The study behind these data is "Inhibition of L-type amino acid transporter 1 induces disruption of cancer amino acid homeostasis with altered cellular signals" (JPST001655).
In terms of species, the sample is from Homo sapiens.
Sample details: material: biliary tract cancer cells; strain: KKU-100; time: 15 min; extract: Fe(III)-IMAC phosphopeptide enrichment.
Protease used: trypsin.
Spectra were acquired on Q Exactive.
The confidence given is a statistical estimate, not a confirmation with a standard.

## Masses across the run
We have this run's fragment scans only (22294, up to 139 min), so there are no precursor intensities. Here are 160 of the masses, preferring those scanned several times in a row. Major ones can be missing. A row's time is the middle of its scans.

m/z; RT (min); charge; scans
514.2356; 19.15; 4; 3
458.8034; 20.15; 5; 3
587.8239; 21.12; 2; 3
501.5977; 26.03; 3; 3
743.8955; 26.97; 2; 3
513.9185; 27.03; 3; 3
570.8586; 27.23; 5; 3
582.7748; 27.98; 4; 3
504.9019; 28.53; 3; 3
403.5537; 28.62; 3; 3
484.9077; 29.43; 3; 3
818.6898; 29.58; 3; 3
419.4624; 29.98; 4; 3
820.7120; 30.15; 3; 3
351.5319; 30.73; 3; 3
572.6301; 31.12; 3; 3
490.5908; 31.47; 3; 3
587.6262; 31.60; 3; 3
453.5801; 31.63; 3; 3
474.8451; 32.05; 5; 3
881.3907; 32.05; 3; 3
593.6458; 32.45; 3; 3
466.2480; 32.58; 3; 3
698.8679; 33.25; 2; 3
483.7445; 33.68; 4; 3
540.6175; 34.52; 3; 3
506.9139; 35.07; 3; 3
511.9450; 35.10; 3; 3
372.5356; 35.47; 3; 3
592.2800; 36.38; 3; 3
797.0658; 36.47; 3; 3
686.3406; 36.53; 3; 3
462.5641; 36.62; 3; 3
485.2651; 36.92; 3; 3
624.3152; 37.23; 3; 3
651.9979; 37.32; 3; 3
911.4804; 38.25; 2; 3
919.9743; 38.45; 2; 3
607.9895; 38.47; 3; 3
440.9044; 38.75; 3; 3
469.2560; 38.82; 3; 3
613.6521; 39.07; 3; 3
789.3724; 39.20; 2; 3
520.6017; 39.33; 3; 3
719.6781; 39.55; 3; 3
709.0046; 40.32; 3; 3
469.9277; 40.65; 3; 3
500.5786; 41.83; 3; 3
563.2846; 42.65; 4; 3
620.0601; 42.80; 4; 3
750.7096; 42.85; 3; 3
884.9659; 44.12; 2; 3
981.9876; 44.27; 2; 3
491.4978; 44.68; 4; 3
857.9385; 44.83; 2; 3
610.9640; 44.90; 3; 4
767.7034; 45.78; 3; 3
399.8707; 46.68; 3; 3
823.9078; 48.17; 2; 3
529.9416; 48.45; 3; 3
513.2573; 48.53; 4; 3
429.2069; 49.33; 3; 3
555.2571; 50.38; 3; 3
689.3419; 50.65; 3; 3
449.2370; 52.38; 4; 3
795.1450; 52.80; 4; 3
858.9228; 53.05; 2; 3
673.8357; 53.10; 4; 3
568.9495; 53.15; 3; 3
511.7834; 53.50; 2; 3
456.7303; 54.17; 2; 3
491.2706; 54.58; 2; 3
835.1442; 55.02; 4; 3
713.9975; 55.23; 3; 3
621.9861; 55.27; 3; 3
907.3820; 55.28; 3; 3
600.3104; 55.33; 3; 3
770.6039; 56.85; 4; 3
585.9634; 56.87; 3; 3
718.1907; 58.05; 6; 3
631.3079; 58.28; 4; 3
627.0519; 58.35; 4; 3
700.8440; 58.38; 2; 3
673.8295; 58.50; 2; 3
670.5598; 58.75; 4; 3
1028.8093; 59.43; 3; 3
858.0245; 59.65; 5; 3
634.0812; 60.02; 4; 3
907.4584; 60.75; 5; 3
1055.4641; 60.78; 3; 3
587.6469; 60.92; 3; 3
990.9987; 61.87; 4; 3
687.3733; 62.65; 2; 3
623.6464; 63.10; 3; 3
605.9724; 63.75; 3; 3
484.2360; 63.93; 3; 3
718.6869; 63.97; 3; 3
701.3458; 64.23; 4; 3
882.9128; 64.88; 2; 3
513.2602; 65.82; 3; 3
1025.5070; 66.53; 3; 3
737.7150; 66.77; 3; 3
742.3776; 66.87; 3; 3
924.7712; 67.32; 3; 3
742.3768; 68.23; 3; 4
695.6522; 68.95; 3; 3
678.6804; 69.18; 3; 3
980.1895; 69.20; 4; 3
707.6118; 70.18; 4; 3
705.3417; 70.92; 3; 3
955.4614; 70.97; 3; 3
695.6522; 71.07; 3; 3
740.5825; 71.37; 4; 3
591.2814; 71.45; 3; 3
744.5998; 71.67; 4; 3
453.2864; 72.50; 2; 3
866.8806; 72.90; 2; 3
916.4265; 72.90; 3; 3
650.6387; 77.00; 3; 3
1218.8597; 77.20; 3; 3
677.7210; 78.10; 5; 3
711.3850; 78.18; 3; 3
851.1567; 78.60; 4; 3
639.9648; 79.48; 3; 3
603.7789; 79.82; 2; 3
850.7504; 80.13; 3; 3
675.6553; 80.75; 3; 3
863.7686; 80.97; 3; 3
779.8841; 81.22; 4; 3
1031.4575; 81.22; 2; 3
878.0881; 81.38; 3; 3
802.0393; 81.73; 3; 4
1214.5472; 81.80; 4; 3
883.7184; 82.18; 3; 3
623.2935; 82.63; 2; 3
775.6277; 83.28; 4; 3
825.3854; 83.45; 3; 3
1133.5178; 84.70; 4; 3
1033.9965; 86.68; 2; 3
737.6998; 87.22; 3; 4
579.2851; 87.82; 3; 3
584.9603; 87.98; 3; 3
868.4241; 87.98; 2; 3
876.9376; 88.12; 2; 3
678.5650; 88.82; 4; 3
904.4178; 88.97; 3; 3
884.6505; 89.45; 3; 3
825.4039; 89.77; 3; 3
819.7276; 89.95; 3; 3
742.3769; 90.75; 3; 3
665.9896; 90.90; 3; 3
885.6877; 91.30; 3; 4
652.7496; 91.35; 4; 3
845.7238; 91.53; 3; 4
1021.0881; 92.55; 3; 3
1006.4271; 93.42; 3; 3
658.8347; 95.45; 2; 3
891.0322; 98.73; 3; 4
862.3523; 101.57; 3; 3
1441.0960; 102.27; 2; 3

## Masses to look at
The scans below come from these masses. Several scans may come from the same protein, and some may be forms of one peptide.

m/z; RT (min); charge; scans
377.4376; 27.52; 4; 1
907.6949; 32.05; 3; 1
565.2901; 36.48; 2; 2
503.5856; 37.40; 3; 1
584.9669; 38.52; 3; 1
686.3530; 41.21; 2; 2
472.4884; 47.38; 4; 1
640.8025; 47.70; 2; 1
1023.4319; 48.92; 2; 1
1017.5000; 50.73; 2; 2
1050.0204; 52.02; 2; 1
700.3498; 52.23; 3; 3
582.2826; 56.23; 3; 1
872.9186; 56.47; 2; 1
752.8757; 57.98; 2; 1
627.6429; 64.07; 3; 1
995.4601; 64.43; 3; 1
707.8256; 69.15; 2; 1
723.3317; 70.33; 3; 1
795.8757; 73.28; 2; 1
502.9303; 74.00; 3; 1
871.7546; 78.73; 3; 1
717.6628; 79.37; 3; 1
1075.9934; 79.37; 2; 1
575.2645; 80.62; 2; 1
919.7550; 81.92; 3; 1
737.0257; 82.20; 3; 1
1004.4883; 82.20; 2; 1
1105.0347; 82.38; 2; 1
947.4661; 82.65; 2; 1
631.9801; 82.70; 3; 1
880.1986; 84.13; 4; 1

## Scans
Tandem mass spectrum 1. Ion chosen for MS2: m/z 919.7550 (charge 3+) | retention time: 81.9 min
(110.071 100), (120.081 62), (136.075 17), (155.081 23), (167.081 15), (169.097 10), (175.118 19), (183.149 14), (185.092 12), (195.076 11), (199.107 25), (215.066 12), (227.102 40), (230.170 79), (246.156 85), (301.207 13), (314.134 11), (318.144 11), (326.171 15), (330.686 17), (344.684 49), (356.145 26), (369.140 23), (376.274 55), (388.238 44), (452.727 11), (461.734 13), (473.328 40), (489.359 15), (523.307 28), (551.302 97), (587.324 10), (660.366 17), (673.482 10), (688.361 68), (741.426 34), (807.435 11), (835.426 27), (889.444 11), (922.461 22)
Peak labels: 110.071 -> immonium H | 120.081 -> immonium F | 136.075 -> immonium Y | 167.081 -> internal SP-H2O | 175.118 -> y1 | 185.092 -> internal SP | 199.107 -> internal PE-CO | 227.102 -> internal PE | 230.170 -> whole tag | 246.156 -> y2 | 301.207 -> b1 | 314.134 -> internal SPE | 344.684 -> b4 2+ | 356.145 -> internal PEE | 388.238 -> b2 | 452.727 -> b6-H2O 2+ | 461.734 -> b6 2+ | 523.307 -> a3 | 551.302 -> b3 | 660.366 -> a4 | 688.361 -> b4 | 741.426 -> y7 | 807.435 -> a5 | 835.426 -> b5 | 922.461 -> b6
Candidate: (+229.16)-ASYHFSPEELDENTS(+79.97)PLLGDAR
Confidence in the match: moderate, 75%
Competing matches: (+229.16)-ASYHFSPEELDENT(+79.97)SPLLGDAR (very low, 10%)
The peaks do not settle the modification site.

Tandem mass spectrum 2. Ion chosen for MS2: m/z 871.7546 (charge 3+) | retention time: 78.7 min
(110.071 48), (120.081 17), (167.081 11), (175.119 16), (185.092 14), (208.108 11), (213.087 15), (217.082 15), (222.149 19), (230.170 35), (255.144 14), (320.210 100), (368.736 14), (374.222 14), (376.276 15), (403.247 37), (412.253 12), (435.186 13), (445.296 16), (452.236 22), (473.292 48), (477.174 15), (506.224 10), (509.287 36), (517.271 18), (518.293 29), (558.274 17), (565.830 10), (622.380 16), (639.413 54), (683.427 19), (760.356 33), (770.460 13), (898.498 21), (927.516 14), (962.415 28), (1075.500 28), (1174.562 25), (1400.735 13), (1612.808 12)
Peak labels: 167.081 -> internal SP-H2O | 175.119 -> y1 | 185.092 -> internal SP | 213.087 -> internal PD | 222.149 -> b2 2+ | 230.170 -> whole tag | 255.144 -> y2-NH3 | 320.210 -> b4-H3PO4 2+ | 368.736 -> b5-H3PO4 2+ | 452.236 -> b6-H3PO4 2+ | 517.271 -> y5 | 558.274 -> b8-H3PO4 2+ | 639.413 -> b4-H3PO4 | 760.356 -> y7 | 962.415 -> y9 | 1075.500 -> y10 | 1174.562 -> y11 | 1400.735 -> y13 | 1612.808 -> y15
Candidate: (+229.16)-GRLT(+79.97)PS(+79.97)PDIIVLSDNEASSPR
Confidence in the match: very high, 99%

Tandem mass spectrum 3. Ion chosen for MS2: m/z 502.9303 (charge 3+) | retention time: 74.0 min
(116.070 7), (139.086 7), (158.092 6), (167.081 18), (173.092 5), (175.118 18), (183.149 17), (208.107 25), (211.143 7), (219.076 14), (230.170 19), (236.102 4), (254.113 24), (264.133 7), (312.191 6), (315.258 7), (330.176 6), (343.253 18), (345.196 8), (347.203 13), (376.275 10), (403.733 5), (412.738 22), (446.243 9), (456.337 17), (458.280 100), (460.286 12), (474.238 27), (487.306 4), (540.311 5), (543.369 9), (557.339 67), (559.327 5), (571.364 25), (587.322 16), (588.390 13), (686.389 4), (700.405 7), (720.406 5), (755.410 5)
Peak labels: 158.092 -> y1-NH3 | 173.092 -> internal TA | 175.118 -> y1 | 183.149 -> internal PI-CO | 211.143 -> internal PI | 230.170 -> whole tag | 312.191 -> internal PIT | 315.258 -> a1 | 330.176 -> y3-NH3 | 343.253 -> b1 | 347.203 -> y3 | 458.280 -> b2 | 460.286 -> y4 | 540.311 -> y5-NH3 | 543.369 -> a3 | 557.339 -> y5 | 571.364 -> b3 | 686.389 -> b4 | 755.410 -> b5-H3PO4
Candidate: (+229.16)-LDIDS(+79.97)PPITAR
Confidence in the match: very high, 99%

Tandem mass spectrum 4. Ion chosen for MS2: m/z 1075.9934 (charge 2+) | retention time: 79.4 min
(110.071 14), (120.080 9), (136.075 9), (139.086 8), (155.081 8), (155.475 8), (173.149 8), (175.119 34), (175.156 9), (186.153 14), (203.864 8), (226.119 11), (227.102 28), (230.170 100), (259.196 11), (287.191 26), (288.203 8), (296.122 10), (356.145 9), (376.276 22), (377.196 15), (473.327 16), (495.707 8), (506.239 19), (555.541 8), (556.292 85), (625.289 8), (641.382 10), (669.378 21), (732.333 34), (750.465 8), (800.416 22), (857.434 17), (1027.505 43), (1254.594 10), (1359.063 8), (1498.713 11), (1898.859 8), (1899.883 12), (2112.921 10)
Peak labels: 155.081 -> internal PG | 175.119 -> y1 | 226.119 -> internal PQ | 227.102 -> internal PE | 230.170 -> whole tag | 259.196 -> a1 | 287.191 -> b1 | 356.145 -> internal PEE | 377.196 -> y3 | 506.239 -> y4 | 556.292 -> b4 | 641.382 -> a5 | 669.378 -> b5 | 732.333 -> y6 | 800.416 -> b6 | 857.434 -> b7
Candidate: (+229.16)-GPGDLMGPQGLS(+79.97)PEEMAR
Confidence in the match: very high, 99%

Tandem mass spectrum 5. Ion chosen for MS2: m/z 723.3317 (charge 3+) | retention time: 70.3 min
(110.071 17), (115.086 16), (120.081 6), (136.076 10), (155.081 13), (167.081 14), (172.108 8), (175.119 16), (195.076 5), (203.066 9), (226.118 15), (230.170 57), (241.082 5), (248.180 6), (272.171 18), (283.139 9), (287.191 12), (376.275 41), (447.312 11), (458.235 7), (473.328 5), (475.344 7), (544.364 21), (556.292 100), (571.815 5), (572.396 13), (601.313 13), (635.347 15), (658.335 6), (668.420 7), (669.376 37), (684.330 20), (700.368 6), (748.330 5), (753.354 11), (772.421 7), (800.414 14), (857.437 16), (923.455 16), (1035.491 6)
Peak labels: 175.119 -> y1 | 230.170 -> whole tag | 283.139 -> internal GPQ | 287.191 -> b1 | 458.235 -> y4-CH4SO | 556.292 -> b4 | 669.376 -> b5 | 684.330 -> y6-CH4SO | 748.330 -> y6 | 772.421 -> a6 | 800.414 -> b6 | 857.437 -> b7
Candidate: (+229.16)-GPGDLMGPQGLS(+79.97)PEEM(+15.99)AR picked at isotope +1
Confidence in the match: high, 90%

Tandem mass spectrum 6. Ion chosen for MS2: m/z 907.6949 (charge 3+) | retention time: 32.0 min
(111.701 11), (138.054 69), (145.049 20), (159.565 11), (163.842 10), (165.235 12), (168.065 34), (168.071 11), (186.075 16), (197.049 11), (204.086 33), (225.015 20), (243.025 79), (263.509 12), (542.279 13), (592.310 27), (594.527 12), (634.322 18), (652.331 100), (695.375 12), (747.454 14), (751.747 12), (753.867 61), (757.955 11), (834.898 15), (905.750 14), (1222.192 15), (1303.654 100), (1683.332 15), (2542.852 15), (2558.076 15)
Peak labels: no assignments
Candidate: (+42.01)-MT(+79.97)GHHGWGYGQDDGPS(+79.97)HWHK(+229.16)
Confidence in the match: very low, 35%
Competing matches: (+42.01)-MTGHHGWGY(+79.97)GQDDGPS(+79.97)HWHK(+229.16) (very low, 15%); (+42.01)-MT(+79.97)GHHGWGY(+79.97)GQDDGPSHWHK(+229.16) (very low, 10%)
The peaks do not settle the modification site.

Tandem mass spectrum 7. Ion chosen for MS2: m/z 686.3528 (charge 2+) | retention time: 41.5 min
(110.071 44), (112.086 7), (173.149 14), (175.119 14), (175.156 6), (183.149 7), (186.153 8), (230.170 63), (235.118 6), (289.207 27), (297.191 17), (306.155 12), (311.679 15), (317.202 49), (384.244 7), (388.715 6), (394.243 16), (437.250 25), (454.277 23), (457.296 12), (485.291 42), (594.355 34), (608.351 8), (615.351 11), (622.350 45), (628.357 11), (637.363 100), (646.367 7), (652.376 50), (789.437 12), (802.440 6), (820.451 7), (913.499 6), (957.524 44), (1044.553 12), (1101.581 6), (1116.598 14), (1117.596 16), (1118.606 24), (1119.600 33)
Peak labels: 110.071 -> immonium H | 112.086 -> immonium R-NH3 | 175.119 -> y1 | 230.170 -> whole tag | 235.118 -> internal HP | 289.207 -> a1 | 306.155 -> internal PAH | 317.202 -> b1 | 454.277 -> y4-H3PO4 | 457.296 -> a3 | 485.291 -> b3 | 594.355 -> a4 | 622.350 -> b4 | 637.363 -> precursor-H3PO4 2+ | 652.376 -> y6-H3PO4 | 789.437 -> y7-H3PO4 | 802.440 -> b6-H2O | 820.451 -> b6 | 957.524 -> y9-H3PO4
Candidate: (+229.16)-SPAHPTPLS(+79.97)R
Confidence in the match: very high, 98%

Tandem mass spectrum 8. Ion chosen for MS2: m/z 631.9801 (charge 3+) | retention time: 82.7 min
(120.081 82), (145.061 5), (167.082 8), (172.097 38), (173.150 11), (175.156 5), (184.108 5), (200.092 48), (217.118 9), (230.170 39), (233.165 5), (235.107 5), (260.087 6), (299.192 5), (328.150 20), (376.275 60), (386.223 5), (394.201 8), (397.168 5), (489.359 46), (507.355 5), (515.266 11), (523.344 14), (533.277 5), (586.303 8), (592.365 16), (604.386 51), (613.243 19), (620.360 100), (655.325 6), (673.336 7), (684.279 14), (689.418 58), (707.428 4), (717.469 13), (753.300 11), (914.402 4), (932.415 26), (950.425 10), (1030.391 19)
Peak labels: 120.081 -> immonium F | 145.061 -> internal SG | 230.170 -> whole tag | 260.087 -> internal SGD | 376.275 -> y1 | 386.223 -> b2-H3PO4 | 397.168 -> b1 | 489.359 -> y2 | 515.266 -> b3-H3PO4 | 586.303 -> b4-H3PO4 | 604.386 -> y3 | 613.243 -> b3 | 673.336 -> b5-H3PO4 | 684.279 -> b4 | 717.469 -> y4 | 753.300 -> b5-H2O | 932.415 -> b8-H3PO4 | 1030.391 -> b8
Candidate: (+229.16)-S(+79.97)SEASSGDFLDLK(+229.16)
Confidence in the match: high, 90%
Competing matches: (+229.16)-SS(+79.97)EASSGDFLDLK(+229.16) (very low, 10%)
The peaks do not settle the modification site.

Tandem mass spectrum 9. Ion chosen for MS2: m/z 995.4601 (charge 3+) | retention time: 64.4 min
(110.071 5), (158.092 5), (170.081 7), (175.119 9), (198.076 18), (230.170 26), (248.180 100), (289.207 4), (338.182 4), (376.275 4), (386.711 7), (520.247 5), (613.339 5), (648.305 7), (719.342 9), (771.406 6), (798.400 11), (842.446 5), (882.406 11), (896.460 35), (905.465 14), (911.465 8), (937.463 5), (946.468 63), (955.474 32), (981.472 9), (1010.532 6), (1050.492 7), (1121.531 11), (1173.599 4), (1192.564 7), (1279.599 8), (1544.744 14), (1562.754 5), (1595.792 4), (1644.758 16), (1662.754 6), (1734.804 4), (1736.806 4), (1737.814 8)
Peak labels: 110.071 -> immonium H | 158.092 -> y1-NH3 | 175.119 -> y1 | 230.170 -> whole tag | 338.182 -> y2
Candidate: (+229.16)-GGGSAAAAAAAAASGGGVSPDNSIEHS(+79.97)DYR picked at isotope +1
Confidence in the match: very low, 20%
Competing matches: (+229.16)-GGGSAAAAAAAAASGGGVS(+79.97)PDNSIEHSDYR picked at isotope +1 (very low, 15%); (+229.16)-WK(+229.16)ENTPWT(+79.97)SSGHGLC(+57.02)ESAENR (very low, 15%); (+229.16)-GGGSAAAAAAAAASGGGVSPDNS(+79.97)IEHSDYR picked at isotope +1 (very low, 5%)

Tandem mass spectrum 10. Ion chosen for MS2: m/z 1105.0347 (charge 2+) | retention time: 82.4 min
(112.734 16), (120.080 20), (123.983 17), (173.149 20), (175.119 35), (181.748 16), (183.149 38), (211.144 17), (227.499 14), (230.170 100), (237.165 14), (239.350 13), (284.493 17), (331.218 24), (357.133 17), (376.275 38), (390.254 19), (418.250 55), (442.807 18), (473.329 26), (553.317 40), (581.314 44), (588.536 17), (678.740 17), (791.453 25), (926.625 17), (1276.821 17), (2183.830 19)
Peak labels: 175.119 -> y1 | 230.170 -> whole tag | 331.218 -> b1 | 390.254 -> a2 | 418.250 -> b2 | 553.317 -> a3 | 581.314 -> b3 | 791.453 -> b5
Candidate: (+229.16)-TSYPIYS(+79.97)SIEAAELAER
Confidence in the match: low, 40%
Competing matches: (+229.16)-TSYPIY(+79.97)SSIEAAELAER (very low, 25%); (+229.16)-TSYPIYSS(+79.97)IEAAELAER (very low, 20%)
The peaks do not settle the modification site.

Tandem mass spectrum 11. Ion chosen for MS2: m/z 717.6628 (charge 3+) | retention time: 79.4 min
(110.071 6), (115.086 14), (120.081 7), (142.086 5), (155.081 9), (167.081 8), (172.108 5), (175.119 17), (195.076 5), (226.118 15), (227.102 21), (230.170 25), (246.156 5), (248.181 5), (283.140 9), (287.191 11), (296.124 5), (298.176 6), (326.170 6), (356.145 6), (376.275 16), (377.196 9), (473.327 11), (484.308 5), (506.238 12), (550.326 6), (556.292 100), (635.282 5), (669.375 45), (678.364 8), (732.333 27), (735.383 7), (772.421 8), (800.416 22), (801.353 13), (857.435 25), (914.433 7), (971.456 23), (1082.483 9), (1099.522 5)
Same neutral mass as scan 4, in a different charge state and at about the same time. Shared peaks include scan 4's b4, b5, b6, b7, y1, y3, y4 and y6.
Peak labels: 155.081 -> internal PG | 175.119 -> y1 | 226.118 -> internal PQ | 227.102 -> internal PE | 230.170 -> whole tag | 246.156 -> y2 | 283.140 -> internal GPQ | 287.191 -> b1 | 356.145 -> internal PEE | 377.196 -> y3 | 506.238 -> y4 | 556.292 -> b4 | 635.282 -> y5 | 669.375 -> b5 | 732.333 -> y6 | 772.421 -> a6 | 800.416 -> b6 | 801.353 -> y7-H3PO4 | 857.435 -> b7 | 914.433 -> y8-H3PO4 | 971.456 -> y9-H3PO4 | 1099.522 -> y10-H3PO4
Candidate: (+229.16)-GPGDLMGPQGLS(+79.97)PEEMAR
Confidence in the match: very high, 99%

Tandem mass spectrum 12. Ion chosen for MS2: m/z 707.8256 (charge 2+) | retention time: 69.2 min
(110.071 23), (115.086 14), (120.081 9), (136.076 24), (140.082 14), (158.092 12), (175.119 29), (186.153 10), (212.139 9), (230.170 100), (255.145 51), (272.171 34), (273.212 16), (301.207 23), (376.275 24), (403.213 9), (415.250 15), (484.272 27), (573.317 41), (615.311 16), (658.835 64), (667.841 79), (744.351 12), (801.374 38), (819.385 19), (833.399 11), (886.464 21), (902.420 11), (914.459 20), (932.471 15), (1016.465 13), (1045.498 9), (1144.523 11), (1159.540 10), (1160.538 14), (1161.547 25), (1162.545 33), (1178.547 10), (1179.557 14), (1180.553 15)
Peak labels: 158.092 -> y1-NH3 | 175.119 -> y1 | 230.170 -> whole tag | 255.145 -> y2-NH3 | 272.171 -> y2 | 273.212 -> a1 | 301.207 -> b1 | 403.213 -> y3 | 415.250 -> b2 | 484.272 -> b3-H3PO4 | 573.317 -> y5 | 615.311 -> b4-H3PO4 | 658.835 -> precursor-H3PO4 2+ | 744.351 -> b5-H3PO4 | 801.374 -> b6-H3PO4 | 833.399 -> y7 | 902.420 -> y8-H3PO4 | 914.459 -> b7-H3PO4 | 1016.465 -> y9-H3PO4 | 1045.498 -> b8-H3PO4
Candidate: (+229.16)-ANS(+79.97)MEGLMPR
Confidence in the match: very high, 99%

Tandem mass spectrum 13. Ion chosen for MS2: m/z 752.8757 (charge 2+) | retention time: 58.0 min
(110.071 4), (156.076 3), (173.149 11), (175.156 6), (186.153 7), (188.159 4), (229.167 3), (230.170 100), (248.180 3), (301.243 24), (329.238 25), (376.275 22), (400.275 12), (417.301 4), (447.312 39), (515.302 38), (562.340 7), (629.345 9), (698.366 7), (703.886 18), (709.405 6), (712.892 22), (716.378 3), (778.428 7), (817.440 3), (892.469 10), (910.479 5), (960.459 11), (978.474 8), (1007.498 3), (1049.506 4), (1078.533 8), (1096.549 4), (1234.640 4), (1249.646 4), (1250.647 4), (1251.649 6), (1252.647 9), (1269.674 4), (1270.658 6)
Peak labels: 230.170 -> whole tag | 301.243 -> a1 | 329.238 -> b1 | 376.275 -> y1 | 400.275 -> b2 | 447.312 -> y2 | 515.302 -> b3 | 562.340 -> y3 | 629.345 -> b4 | 698.366 -> b5-H3PO4 | 703.886 -> precursor-H3PO4 2+ | 709.405 -> y4 | 778.428 -> y5-H3PO4 | 892.469 -> y6-H3PO4 | 960.459 -> b7-H3PO4 | 1007.498 -> y7-H3PO4 | 1078.533 -> y8-H3PO4
Candidate: (+229.16)-VADNS(+79.97)FDAK(+229.16)
Confidence in the match: very high, 99%

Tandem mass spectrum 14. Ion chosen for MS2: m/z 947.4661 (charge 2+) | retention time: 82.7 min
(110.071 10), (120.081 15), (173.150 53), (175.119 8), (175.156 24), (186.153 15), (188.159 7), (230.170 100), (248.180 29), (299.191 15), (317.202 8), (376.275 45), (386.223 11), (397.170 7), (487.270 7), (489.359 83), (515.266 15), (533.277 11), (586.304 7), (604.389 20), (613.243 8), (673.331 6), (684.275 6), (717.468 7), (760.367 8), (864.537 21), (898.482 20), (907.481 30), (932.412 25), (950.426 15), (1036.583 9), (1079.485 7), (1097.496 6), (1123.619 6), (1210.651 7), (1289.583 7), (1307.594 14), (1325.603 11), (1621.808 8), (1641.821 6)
Same neutral mass as scan 8, in a different charge state and at about the same time. Recurring here: that scan's b1, b3, b4, y1, y2, y3 and y4.
Peak labels: 120.081 -> immonium F | 230.170 -> whole tag | 376.275 -> y1 | 386.223 -> b2-H3PO4 | 397.170 -> b1 | 489.359 -> y2 | 515.266 -> b3-H3PO4 | 586.304 -> b4-H3PO4 | 604.389 -> y3 | 613.243 -> b3 | 673.331 -> b5-H3PO4 | 684.275 -> b4 | 717.468 -> y4 | 760.367 -> b6-H3PO4 | 864.537 -> y5 | 898.482 -> precursor-H3PO4 2+ | 932.412 -> b8-H3PO4 | 1036.583 -> y7 | 1079.485 -> b9-H3PO4 | 1123.619 -> y8 | 1210.651 -> y9 | 1307.594 -> b11-H3PO4
Candidate: (+229.16)-S(+79.97)SEASSGDFLDLK(+229.16)
Confidence in the match: moderate, 75%
Competing matches: (+229.16)-SS(+79.97)EASSGDFLDLK(+229.16) (very low, 25%)
The peaks do not settle the modification site.

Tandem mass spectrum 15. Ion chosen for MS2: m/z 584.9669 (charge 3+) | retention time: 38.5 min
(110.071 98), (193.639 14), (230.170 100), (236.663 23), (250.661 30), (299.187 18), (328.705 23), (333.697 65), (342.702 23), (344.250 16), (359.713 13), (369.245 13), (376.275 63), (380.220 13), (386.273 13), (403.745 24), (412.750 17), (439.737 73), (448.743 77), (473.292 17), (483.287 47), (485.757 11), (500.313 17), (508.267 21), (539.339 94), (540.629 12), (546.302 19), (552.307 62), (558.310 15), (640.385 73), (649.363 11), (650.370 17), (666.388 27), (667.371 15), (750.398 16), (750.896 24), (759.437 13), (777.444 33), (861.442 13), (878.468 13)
Peak labels: 110.071 -> immonium H | 193.639 -> b1 2+ | 230.170 -> whole tag | 250.661 -> b2 2+ | 299.187 -> b3 2+ | 333.697 -> b4-H3PO4 2+ | 376.275 -> y1 | 380.220 -> y4-H2O 2+ | 386.273 -> b1 | 439.737 -> b6-H3PO4 2+ | 483.287 -> b2-NH3 | 500.313 -> b2 | 508.267 -> b7-H3PO4 2+ | 539.339 -> y2 | 552.307 -> precursor-H3PO4 3+ | 640.385 -> y3 | 666.388 -> b4-H3PO4 | 759.437 -> y4-H2O | 777.444 -> y4 | 878.468 -> b6-H3PO4
Candidate: (+229.16)-RNPS(+79.97)PDHTYK(+229.16)
Confidence in the match: very high, 99%

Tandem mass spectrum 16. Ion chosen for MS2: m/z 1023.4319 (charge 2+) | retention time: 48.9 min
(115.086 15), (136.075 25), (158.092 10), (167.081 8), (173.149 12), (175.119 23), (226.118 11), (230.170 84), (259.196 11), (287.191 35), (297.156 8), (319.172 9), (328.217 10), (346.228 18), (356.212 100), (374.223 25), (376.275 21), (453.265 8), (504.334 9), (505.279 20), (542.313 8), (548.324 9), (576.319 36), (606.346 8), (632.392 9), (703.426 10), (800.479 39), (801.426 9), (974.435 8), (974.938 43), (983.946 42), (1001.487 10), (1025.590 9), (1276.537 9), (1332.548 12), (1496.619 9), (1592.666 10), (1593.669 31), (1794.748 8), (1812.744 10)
Peak labels: 136.075 -> immonium Y | 158.092 -> y1-NH3 | 175.119 -> y1 | 230.170 -> whole tag | 259.196 -> a1 | 287.191 -> b1 | 319.172 -> y3 | 356.212 -> b2-H3PO4 | 453.265 -> b3-H3PO4 | 974.435 -> precursor-H3PO4 2+ | 1332.548 -> y16 | 1592.666 -> y18
Candidate: (+229.16)-GS(+79.97)PYGGGYGSGGGSGGYGSR
Confidence in the match: high, 85%

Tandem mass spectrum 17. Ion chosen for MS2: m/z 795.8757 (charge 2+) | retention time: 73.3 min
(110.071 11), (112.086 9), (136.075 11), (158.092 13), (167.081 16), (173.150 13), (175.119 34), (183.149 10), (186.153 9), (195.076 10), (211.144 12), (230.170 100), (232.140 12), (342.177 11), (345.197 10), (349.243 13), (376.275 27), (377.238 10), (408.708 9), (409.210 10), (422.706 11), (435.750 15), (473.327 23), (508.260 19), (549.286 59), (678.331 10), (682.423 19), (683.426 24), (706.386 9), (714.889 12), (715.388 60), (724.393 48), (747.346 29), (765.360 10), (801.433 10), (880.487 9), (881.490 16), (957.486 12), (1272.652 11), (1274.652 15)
Peak labels: 112.086 -> immonium R-NH3 | 158.092 -> y1-NH3 | 175.119 -> y1 | 230.170 -> whole tag | 349.243 -> a1 | 377.238 -> b1 | 549.286 -> b3 | 678.331 -> b4 | 682.423 -> y6-CH4SO | 747.346 -> b5-H3PO4 | 957.486 -> b7-H3PO4
Candidate: (+229.16)-FGDES(+79.97)PLLTM(+15.99)R
Confidence in the match: high, 90%
Competing matches: (+229.16)-FGDESPLLT(+79.97)M(+15.99)R (very low, 5%)
The peaks do not settle the modification site.

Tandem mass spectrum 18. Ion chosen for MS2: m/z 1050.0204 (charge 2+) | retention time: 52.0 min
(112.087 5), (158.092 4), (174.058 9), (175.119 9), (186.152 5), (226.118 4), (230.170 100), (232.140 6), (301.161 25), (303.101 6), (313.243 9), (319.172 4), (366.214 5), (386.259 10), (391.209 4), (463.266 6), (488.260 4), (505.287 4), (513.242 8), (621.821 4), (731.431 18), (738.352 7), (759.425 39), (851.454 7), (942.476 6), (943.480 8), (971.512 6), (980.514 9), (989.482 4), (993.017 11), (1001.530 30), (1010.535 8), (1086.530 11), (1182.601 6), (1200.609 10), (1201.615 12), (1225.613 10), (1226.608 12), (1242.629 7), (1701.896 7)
Peak labels: 112.087 -> immonium R-NH3 | 158.092 -> y1-NH3 | 174.058 -> b1 | 175.119 -> y1 | 230.170 -> whole tag | 232.140 -> y2 | 301.161 -> y3-H3PO4 | 303.101 -> b2 | 505.287 -> internal PPPGR | 513.242 -> y5-H3PO4 | 621.821 -> y12-H3PO4 2+ | 731.431 -> a4 | 738.352 -> y7-H3PO4 | 759.425 -> b4 | 1242.629 -> y12-H3PO4
Candidate: (+42.01)-MEVK(+229.16)PPPGRPQPDS(+79.97)GR
Confidence in the match: very high, 99%

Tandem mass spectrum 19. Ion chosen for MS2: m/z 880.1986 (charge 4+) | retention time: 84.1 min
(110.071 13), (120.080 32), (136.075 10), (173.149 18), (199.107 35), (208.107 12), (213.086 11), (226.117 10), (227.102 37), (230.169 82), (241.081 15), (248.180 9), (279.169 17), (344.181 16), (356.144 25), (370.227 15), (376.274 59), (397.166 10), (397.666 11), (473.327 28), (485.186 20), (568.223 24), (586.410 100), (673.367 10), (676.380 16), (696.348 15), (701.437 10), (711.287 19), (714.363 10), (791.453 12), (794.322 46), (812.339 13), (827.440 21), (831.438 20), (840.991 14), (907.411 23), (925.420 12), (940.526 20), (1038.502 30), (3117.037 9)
Peak labels: 199.107 -> internal PE-CO | 213.086 -> internal DP | 227.102 -> internal PE | 230.169 -> whole tag | 356.144 -> internal PEE | 370.227 -> b2-H3PO4 | 376.274 -> y1 | 397.166 -> b1 | 485.186 -> internal PEEE | 586.410 -> y3 | 701.437 -> y4 | 711.287 -> b4 | 714.363 -> b5-H3PO4 | 794.322 -> b5-H2O | 812.339 -> b5 | 907.411 -> b6-H2O | 925.420 -> b6 | 940.526 -> b7-H3PO4 | 1038.502 -> b7
Candidate: (+229.16)-S(+79.97)AENTILPEEET(+79.97)VVQNTSAGK(+229.16)DPLK(+229.16)
Confidence in the match: very low, 30%
Competing matches: (+229.16)-S(+79.97)AENTILPEEETVVQNTS(+79.97)AGK(+229.16)DPLK(+229.16) (very low, 30%); (+229.16)-S(+79.97)AENTILPEEETVVQNT(+79.97)SAGK(+229.16)DPLK(+229.16) (very low, 25%)
The peaks do not settle the modification site.

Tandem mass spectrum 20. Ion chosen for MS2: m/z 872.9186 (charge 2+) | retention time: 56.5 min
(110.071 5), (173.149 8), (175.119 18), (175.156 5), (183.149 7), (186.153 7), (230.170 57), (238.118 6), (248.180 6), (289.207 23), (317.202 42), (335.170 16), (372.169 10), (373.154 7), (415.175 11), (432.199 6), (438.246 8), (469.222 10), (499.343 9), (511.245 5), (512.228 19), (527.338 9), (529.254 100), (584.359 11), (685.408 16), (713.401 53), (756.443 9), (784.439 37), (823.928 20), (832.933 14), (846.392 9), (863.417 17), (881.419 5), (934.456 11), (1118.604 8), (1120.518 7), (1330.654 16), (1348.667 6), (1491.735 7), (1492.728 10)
Peak labels: 175.119 -> y1 | 230.170 -> whole tag | 289.207 -> a1 | 317.202 -> b1 | 415.175 -> y3-NH3 | 432.199 -> y3 | 499.343 -> a3 | 511.245 -> y4-H2O | 512.228 -> y4-NH3 | 527.338 -> b3 | 529.254 -> y4 | 584.359 -> b4 | 685.408 -> a5 | 713.401 -> b5 | 756.443 -> a6 | 784.439 -> b6 | 823.928 -> precursor-H3PO4 2+ | 863.417 -> y8-H3PO4 | 934.456 -> y9-H3PO4 | 1118.604 -> b10-H3PO4 | 1120.518 -> y11-H3PO4 | 1330.654 -> y13-H3PO4
Candidate: (+229.16)-SPLGEAPPGT(+79.97)PPC(+57.02)R
Confidence in the match: very high, 99%

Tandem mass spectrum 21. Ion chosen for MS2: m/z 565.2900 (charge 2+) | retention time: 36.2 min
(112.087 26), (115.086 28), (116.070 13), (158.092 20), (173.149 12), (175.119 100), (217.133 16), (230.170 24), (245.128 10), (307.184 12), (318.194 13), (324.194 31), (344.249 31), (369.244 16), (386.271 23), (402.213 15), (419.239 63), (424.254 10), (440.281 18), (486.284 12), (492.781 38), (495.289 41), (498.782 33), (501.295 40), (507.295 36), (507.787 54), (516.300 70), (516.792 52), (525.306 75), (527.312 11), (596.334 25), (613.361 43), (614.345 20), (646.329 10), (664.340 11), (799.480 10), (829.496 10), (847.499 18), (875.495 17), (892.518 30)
Peak labels: 112.087 -> immonium R-NH3 | 158.092 -> y1-NH3 | 175.119 -> y1 | 230.170 -> whole tag | 307.184 -> b4-H3PO4 2+ | 386.271 -> b1 | 402.213 -> y3-NH3 | 419.239 -> y3 | 440.281 -> b2-NH3 | 516.300 -> precursor-H3PO4 2+ | 527.312 -> b3-NH3 | 613.361 -> b4-H3PO4 | 646.329 -> y6-H3PO4
Candidate: (+229.16)-RASS(+79.97)PFR
Confidence in the match: high, 95%

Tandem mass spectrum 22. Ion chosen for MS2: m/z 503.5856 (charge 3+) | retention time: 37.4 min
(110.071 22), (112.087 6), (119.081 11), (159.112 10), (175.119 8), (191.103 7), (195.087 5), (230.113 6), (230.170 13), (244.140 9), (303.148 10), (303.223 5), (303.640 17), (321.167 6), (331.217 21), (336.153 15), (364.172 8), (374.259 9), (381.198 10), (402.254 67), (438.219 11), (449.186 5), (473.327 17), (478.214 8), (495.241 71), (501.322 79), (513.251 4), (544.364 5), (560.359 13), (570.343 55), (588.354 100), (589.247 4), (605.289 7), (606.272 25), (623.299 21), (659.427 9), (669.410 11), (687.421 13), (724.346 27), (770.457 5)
Peak labels: 110.071 -> immonium H | 112.087 -> immonium R-NH3 | 175.119 -> y1 | 191.103 -> y3-H3PO4 2+ | 195.087 -> internal GH | 230.113 -> internal TQ | 230.170 -> whole tag | 244.140 -> y2-H3PO4 | 303.223 -> a1 | 331.217 -> b1 | 374.259 -> a2 | 381.198 -> y3-H3PO4 | 402.254 -> b2 | 438.219 -> y4-H3PO4 | 473.327 -> a3 | 495.241 -> y5-H3PO4 | 501.322 -> b3 | 560.359 -> a4 | 570.343 -> b4-H2O | 588.354 -> b4 | 623.299 -> y6-H3PO4 | 659.427 -> a5 | 669.410 -> b5-H2O | 687.421 -> b5 | 724.346 -> y7-H3PO4 | 770.457 -> b6-H2O
Candidate: (+229.16)-TAVSVTQGGHS(+79.97)R
Confidence in the match: very high, 99%

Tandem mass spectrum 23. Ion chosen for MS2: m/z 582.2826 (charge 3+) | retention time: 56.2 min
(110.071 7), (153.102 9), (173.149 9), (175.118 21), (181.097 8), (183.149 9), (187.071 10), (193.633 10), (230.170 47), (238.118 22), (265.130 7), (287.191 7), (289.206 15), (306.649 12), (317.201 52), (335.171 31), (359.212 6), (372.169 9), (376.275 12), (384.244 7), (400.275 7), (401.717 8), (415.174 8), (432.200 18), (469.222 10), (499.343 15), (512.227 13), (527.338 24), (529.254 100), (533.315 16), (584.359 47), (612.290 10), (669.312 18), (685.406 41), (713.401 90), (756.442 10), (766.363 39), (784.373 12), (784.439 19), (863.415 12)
Same neutral mass as scan 20, at another charge and at about the same time. Shared peaks include that scan's b1, b3, b4, b5, b6, y1, y3 and y4.
Peak labels: 175.118 -> y1 | 187.071 -> internal GE | 230.170 -> whole tag | 265.130 -> y4 2+ | 289.206 -> a1 | 306.649 -> y5-H3PO4 2+ | 317.201 -> b1 | 415.174 -> y3-NH3 | 432.200 -> y3 | 499.343 -> a3 | 512.227 -> y4-NH3 | 527.338 -> b3 | 529.254 -> y4 | 584.359 -> b4 | 612.290 -> y5-H3PO4 | 669.312 -> y6-H3PO4 | 685.406 -> a5 | 713.401 -> b5 | 756.442 -> a6 | 766.363 -> y7-H3PO4 | 784.439 -> b6 | 863.415 -> y8-H3PO4
Candidate: (+229.16)-SPLGEAPPGT(+79.97)PPC(+57.02)R
Confidence in the match: very high, 99%

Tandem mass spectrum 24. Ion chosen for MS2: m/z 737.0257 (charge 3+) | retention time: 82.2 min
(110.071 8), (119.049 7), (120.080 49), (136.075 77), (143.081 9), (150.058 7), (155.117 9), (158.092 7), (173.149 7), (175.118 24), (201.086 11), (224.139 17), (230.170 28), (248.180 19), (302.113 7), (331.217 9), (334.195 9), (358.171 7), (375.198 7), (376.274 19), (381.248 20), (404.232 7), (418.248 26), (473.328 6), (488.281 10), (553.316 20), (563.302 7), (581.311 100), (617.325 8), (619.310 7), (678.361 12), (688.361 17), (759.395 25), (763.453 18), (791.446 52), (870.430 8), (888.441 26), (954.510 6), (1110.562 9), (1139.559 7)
Peak labels: 136.075 -> immonium Y | 143.081 -> internal AA | 158.092 -> y1-NH3 | 175.118 -> y1 | 201.086 -> internal EA | 230.170 -> whole tag | 331.217 -> b1 | 358.171 -> y3-NH3 | 375.198 -> y3 | 418.248 -> b2 | 488.281 -> y4 | 553.316 -> a3 | 563.302 -> b3-H2O | 581.311 -> b3 | 617.325 -> y5 | 678.361 -> b4 | 688.361 -> y6 | 759.395 -> y7 | 763.453 -> a5 | 791.446 -> b5 | 870.430 -> y8-H2O | 888.441 -> y8 | 954.510 -> b6 | 1110.562 -> b8-H3PO4
Candidate: (+229.16)-TSYPIYS(+79.97)SIEAAELAER
Confidence in the match: low, 60%
Competing matches: (+229.16)-TSYPIYSS(+79.97)IEAAELAER (low, 40%)
The peaks do not settle the modification site.

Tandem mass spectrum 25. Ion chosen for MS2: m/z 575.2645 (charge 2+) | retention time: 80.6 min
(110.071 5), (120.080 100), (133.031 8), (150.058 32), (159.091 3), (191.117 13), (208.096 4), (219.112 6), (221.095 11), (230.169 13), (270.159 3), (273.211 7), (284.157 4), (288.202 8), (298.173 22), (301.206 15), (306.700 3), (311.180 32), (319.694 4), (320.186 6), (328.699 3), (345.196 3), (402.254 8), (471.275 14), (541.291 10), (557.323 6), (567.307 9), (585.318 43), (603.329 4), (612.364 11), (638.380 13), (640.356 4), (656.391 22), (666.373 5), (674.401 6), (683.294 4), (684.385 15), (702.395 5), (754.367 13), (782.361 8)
Peak labels: 120.080 -> immonium F | 150.058 -> y1 | 191.117 -> internal FA-CO | 219.112 -> internal FA | 221.095 -> y2 | 230.169 -> whole tag | 273.211 -> a1 | 301.206 -> b1 | 402.254 -> b2 | 471.275 -> b3-H3PO4 | 585.318 -> b4-H3PO4 | 683.294 -> b4 | 684.385 -> b5-H3PO4 | 754.367 -> a5 | 782.361 -> b5
Candidate: (+229.16)-ATS(+79.97)NVFAM
Confidence in the match: very high, 98%

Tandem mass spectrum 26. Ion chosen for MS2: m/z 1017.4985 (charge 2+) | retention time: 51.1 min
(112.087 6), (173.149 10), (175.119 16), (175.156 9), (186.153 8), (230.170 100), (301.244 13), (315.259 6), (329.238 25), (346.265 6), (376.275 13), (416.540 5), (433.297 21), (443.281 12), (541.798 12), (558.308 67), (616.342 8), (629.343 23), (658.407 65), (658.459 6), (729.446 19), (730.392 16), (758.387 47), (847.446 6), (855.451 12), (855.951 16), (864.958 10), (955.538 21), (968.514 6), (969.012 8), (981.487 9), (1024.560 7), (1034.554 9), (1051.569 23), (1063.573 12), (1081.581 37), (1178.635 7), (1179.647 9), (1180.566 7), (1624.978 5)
Peak labels: 230.170 -> whole tag | 301.244 -> a1 | 329.238 -> b1 | 376.275 -> y1 | 433.297 -> y2 | 443.281 -> b2 | 558.308 -> b3 | 629.343 -> b4 | 658.407 -> y4 | 729.446 -> y5 | 730.392 -> a5 | 758.387 -> b5 | 955.538 -> y7 | 968.514 -> precursor-H3PO4 2+ | 969.012 -> precursor-H3PO4 2+ isotope | 981.487 -> b8-H3PO4 | 1024.560 -> y8-H3PO4 | 1081.581 -> y9-H3PO4 | 1178.635 -> y10-H3PO4 | 1179.647 -> y10-H3PO4 isotope
Candidate: (+229.16)-VNDAEPGS(+79.97)PEAPQGK(+229.16)
Confidence in the match: very high, 99%

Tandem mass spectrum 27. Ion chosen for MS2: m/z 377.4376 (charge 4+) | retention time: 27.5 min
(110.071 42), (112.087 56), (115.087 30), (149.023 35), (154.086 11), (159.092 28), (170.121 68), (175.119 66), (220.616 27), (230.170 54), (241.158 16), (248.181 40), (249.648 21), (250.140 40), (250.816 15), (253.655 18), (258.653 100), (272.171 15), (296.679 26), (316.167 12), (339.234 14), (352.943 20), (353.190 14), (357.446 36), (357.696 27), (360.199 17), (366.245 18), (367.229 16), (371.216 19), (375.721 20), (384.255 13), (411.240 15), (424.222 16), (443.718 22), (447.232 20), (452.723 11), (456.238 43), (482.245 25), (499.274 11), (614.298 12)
Peak labels: 110.071 -> immonium H | 112.087 -> immonium R-NH3 | 159.092 -> immonium W | 175.119 -> y1 | 230.170 -> whole tag | 250.140 -> y4-NH3 2+ | 253.655 -> b2-NH3 2+ | 258.653 -> y4 2+ | 296.679 -> b3-H3PO4 2+ | 316.167 -> y5 2+ | 339.234 -> a1 | 352.943 -> precursor-H3PO4 4+ | 353.190 -> precursor-H3PO4 4+ isotope | 367.229 -> b1 | 371.216 -> y3-NH3 | 443.718 -> y7-H3PO4 2+ | 447.232 -> b5-H3PO4 2+ | 499.274 -> y4-NH3 | 614.298 -> y5-NH3
Candidate: (+229.16)-HRS(+79.97)WDQGRR
Confidence in the match: very high, 99%

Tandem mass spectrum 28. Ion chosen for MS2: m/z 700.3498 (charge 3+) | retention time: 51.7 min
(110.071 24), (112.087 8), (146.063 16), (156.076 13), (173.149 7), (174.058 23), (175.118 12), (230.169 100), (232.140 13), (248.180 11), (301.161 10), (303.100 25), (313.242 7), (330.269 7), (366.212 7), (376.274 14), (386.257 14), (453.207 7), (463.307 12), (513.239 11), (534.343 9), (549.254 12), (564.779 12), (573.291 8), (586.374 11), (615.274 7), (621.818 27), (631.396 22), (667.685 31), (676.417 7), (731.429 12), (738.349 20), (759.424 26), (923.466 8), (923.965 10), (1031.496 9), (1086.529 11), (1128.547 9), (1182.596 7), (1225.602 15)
The same neutral mass as scan 18, at another charge and at about the same time. Shared peaks include that scan's b1, b2, b4, y1 and y2.
Peak labels: 112.087 -> immonium R-NH3 | 146.063 -> a1 | 174.058 -> b1 | 175.118 -> y1 | 230.169 -> whole tag | 232.140 -> y2 | 301.161 -> y3-H3PO4 | 303.100 -> b2 | 513.239 -> y5-H3PO4 | 573.291 -> y11-H3PO4 2+ | 586.374 -> internal EVK(+229.16) | 621.818 -> y12-H3PO4 2+ | 667.685 -> precursor-H3PO4 3+ | 731.429 -> a4 | 738.349 -> y7-H3PO4 | 759.424 -> b4
Candidate: (+42.01)-MEVK(+229.16)PPPGRPQPDS(+79.97)GR
Confidence in the match: very high, 99%

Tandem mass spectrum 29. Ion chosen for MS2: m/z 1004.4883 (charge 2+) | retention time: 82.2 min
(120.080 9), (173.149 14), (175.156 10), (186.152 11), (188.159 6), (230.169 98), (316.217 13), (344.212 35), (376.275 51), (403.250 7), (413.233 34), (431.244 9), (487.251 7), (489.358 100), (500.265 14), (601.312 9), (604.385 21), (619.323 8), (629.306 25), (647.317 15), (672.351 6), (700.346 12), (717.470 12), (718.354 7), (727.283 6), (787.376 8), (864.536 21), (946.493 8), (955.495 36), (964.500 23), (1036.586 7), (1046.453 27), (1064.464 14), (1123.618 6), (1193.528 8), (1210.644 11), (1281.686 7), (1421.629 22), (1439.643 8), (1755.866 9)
Against scan 8, this peptide measures about 114.04 Da heavier. The peaks in common include that scan's y1, y2, y3 and y4. Shifted by that mass: that scan's b3 to 727.283 (b4 here).
Peak labels: 120.080 -> immonium F | 230.169 -> whole tag | 316.217 -> a1 | 344.212 -> b1 | 376.275 -> y1 | 403.250 -> a2 | 413.233 -> b2-H2O | 431.244 -> b2 | 489.358 -> y2 | 500.265 -> b3-H3PO4 | 604.385 -> y3 | 629.306 -> b4-H3PO4 | 700.346 -> b5-H3PO4 | 717.470 -> y4 | 727.283 -> b4 | 787.376 -> b6-H3PO4 | 864.536 -> y5 | 955.495 -> precursor-H3PO4 2+ | 1036.586 -> y7 | 1046.453 -> b9-H3PO4 | 1123.618 -> y8 | 1193.528 -> b10-H3PO4 | 1210.644 -> y9 | 1281.686 -> y10 | 1421.629 -> b12-H3PO4
Candidate: (+229.16)-NSS(+79.97)EASSGDFLDLK(+229.16)
Confidence in the match: high, 90%
Competing matches: (+229.16)-NS(+79.97)SEASSGDFLDLK(+229.16) (very low, 10%)
The peaks do not settle the modification site.

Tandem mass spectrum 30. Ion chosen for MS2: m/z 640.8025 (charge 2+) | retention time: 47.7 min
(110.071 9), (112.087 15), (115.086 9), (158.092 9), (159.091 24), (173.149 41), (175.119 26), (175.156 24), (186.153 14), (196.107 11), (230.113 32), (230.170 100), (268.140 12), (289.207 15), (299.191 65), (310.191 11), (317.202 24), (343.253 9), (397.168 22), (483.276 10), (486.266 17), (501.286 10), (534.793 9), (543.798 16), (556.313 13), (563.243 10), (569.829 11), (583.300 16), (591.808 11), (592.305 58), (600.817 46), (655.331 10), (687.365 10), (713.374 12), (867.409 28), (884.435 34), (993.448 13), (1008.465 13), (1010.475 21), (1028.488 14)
Peak labels: 112.087 -> immonium R-NH3 | 159.091 -> immonium W | 230.113 -> y2 | 230.170 -> whole tag | 397.168 -> b1 | 483.276 -> b3-H3PO4 | 563.243 -> b3-H2O | 591.808 -> precursor-H3PO4 2+ | 655.331 -> internal PSWQR | 867.409 -> y7-NH3 | 884.435 -> y7
Candidate: (+229.16)-S(+79.97)PSWQRPN
Confidence in the match: moderate, 65%

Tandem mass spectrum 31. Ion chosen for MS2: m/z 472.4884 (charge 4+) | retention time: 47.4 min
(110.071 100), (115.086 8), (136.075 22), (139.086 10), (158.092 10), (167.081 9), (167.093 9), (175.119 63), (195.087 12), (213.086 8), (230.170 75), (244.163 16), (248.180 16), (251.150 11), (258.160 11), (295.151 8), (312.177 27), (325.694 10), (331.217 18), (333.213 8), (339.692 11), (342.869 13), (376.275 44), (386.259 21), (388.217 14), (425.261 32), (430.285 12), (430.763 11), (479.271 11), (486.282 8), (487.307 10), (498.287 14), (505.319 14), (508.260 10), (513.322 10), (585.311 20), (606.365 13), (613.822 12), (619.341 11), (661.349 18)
Peak labels: 110.071 -> immonium H | 136.075 -> immonium Y | 158.092 -> y1-NH3 | 167.093 -> internal GH-CO | 175.119 -> y1 | 195.087 -> internal GH | 213.086 -> internal PD | 230.170 -> whole tag | 251.150 -> internal HL | 258.160 -> b2 2+ | 295.151 -> y2-NH3 | 312.177 -> y2 | 339.692 -> b3 2+ | 388.217 -> b4 2+ | 425.261 -> y3 | 479.271 -> b6-H3PO4 2+ | 498.287 -> b2-NH3 | 585.311 -> b8-H3PO4 2+ | 613.822 -> b9-H3PO4 2+ | 619.341 -> y5 | 661.349 -> b3-NH3
Candidate: (+229.16)-REYPLS(+79.97)PDGHLHR picked at isotope +1
Confidence in the match: very high, 99%

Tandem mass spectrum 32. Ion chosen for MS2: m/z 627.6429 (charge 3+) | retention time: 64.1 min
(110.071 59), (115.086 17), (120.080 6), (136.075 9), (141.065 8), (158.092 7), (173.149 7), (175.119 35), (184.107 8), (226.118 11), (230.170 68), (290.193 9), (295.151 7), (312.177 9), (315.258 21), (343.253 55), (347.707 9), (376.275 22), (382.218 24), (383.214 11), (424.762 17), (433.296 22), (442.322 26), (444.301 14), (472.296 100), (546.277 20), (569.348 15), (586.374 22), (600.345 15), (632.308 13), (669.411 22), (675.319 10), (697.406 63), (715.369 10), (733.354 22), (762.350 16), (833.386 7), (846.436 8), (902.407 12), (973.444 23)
Peak labels: 110.071 -> immonium H | 136.075 -> immonium Y | 158.092 -> y1-NH3 | 175.119 -> y1 | 226.118 -> internal PQ | 230.170 -> whole tag | 295.151 -> y2-NH3 | 312.177 -> y2 | 315.258 -> a1 | 343.253 -> b1 | 383.214 -> y3 | 444.301 -> a2 | 472.296 -> b2 | 546.277 -> y4 | 569.348 -> b3 | 669.411 -> a4 | 675.319 -> y5 | 697.406 -> b4 | 762.350 -> y6 | 833.386 -> y7 | 902.407 -> y8-H3PO4 | 973.444 -> y9-H3PO4
Candidate: (+229.16)-LEPQIAS(+79.97)ASEYAHR
Confidence in the match: very high, 99%

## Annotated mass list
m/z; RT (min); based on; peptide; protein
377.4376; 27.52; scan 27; (+229.16)-HRS(+79.97)WDQGRR; ZRSR2P1
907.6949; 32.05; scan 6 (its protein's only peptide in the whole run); (+42.01)-MT(+79.97)GHHGWGYGQDDGPS(+79.97)HWHK(+229.16) (only a guess); CA7, if the peptide is right (rests on one peptide)
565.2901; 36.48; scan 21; (+229.16)-RASS(+79.97)PFR; NOLC1
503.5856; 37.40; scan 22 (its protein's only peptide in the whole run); (+229.16)-TAVSVTQGGHS(+79.97)R; PBX2 (rests on one peptide)
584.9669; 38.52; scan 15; (+229.16)-RNPS(+79.97)PDHTYK(+229.16); ZRSR2P1
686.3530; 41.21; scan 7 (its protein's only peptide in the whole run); (+229.16)-SPAHPTPLS(+79.97)R; CNNM4 (rests on one peptide)
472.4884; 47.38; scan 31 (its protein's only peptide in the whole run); (+229.16)-REYPLS(+79.97)PDGHLHR picked at isotope +1; BTBD7 (rests on one peptide)
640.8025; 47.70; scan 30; (+229.16)-S(+79.97)PSWQRPN (uncertain); PDLIM5, if the peptide is right
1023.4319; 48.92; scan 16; (+229.16)-GS(+79.97)PYGGGYGSGGGSGGYGSR; HNRNPA3
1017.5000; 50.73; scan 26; (+229.16)-VNDAEPGS(+79.97)PEAPQGK(+229.16); DDX51
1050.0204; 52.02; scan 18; (+42.01)-MEVK(+229.16)PPPGRPQPDS(+79.97)GR; HNRNPA3
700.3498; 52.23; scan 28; (+42.01)-MEVK(+229.16)PPPGRPQPDS(+79.97)GR; HNRNPA3
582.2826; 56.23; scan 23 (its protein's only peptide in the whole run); (+229.16)-SPLGEAPPGT(+79.97)PPC(+57.02)R; ZNF428 (rests on one peptide)
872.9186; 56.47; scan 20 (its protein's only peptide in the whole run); (+229.16)-SPLGEAPPGT(+79.97)PPC(+57.02)R; ZNF428 (rests on one peptide)
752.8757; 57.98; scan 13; (+229.16)-VADNS(+79.97)FDAK(+229.16); NOLC1
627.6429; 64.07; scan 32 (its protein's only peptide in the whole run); (+229.16)-LEPQIAS(+79.97)ASEYAHR; PLIN3 (rests on one peptide)
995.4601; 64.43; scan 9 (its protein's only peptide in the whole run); (+229.16)-GGGSAAAAAAAAASGGGVSPDNSIEHS(+79.97)DYR picked at isotope +1 (only a guess); PBX2, if the peptide is right (rests on one peptide)
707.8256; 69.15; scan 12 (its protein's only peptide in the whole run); (+229.16)-ANS(+79.97)MEGLMPR; ADCY6 (rests on one peptide)
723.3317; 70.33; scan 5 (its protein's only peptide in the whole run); (+229.16)-GPGDLMGPQGLS(+79.97)PEEM(+15.99)AR picked at isotope +1; BCL9L (rests on one peptide)
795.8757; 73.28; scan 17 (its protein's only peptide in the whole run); (+229.16)-FGDES(+79.97)PLLTM(+15.99)R (site uncertain); BTBD7 (rests on one peptide)
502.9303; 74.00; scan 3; (+229.16)-LDIDS(+79.97)PPITAR; PKM
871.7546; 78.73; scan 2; (+229.16)-GRLT(+79.97)PS(+79.97)PDIIVLSDNEASSPR; GATAD2B
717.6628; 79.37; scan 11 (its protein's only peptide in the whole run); (+229.16)-GPGDLMGPQGLS(+79.97)PEEMAR; BCL9L (rests on one peptide)
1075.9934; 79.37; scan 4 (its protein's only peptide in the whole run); (+229.16)-GPGDLMGPQGLS(+79.97)PEEMAR; BCL9L (rests on one peptide)
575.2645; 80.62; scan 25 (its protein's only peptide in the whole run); (+229.16)-ATS(+79.97)NVFAM; MYL12A (or a close relative) (rests on one peptide)
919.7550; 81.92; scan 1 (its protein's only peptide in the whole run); (+229.16)-ASYHFSPEELDENTS(+79.97)PLLGDAR (site uncertain); TACC1 (rests on one peptide)
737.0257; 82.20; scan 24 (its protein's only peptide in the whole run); (+229.16)-TSYPIYS(+79.97)SIEAAELAER (site uncertain); EVA1C (rests on one peptide)
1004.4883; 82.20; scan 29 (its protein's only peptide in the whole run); (+229.16)-NSS(+79.97)EASSGDFLDLK(+229.16) (site uncertain); JPT1 (rests on one peptide)
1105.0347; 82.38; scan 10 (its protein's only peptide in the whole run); (+229.16)-TSYPIYS(+79.97)SIEAAELAER (site uncertain); EVA1C (rests on one peptide)
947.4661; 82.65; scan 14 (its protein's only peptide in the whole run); (+229.16)-S(+79.97)SEASSGDFLDLK(+229.16) (site uncertain); JPT1 (rests on one peptide)
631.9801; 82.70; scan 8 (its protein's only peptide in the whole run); (+229.16)-S(+79.97)SEASSGDFLDLK(+229.16) (site uncertain); JPT1 (rests on one peptide)
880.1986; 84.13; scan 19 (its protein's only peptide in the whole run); (+229.16)-S(+79.97)AENTILPEEET(+79.97)VVQNTSAGK(+229.16)DPLK(+229.16) (site uncertain); KIF14 (rests on one peptide)

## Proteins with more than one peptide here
- Scans 8, 14 and 29: 2 peptides of Jupiter microtubule associated homolog 1 (JPT1, Q9UK76). These scans cover residues 86-99 of its 154 residues.
- Scans 13 and 21: 2 peptides of Nucleolar and coiled-body phosphoprotein 1 (NOLC1, Q14978). These scans cover residues 620-626 and 639-647 of its 699 residues.
- Scans 15 and 27: 2 peptides of U2 small nuclear ribonucleoprotein auxiliary factor 35 kDa subunit-related protein 1 (ZRSR2P1, Q15695). These scans cover residues 386-395 and 433-441 of its 479 residues.
- Scans 16, 18 and 28: 2 peptides of Heterogeneous nuclear ribonucleoprotein A3 (HNRNPA3, P51991). These scans cover residues 1-16 and 357-376 of its 378 residues.
- Scans 17 and 31: 2 peptides of BTB/POZ domain-containing protein 7 (BTBD7, Q9P203). These scans cover residues 718-728 and 1007-1019 of its 1132 residues.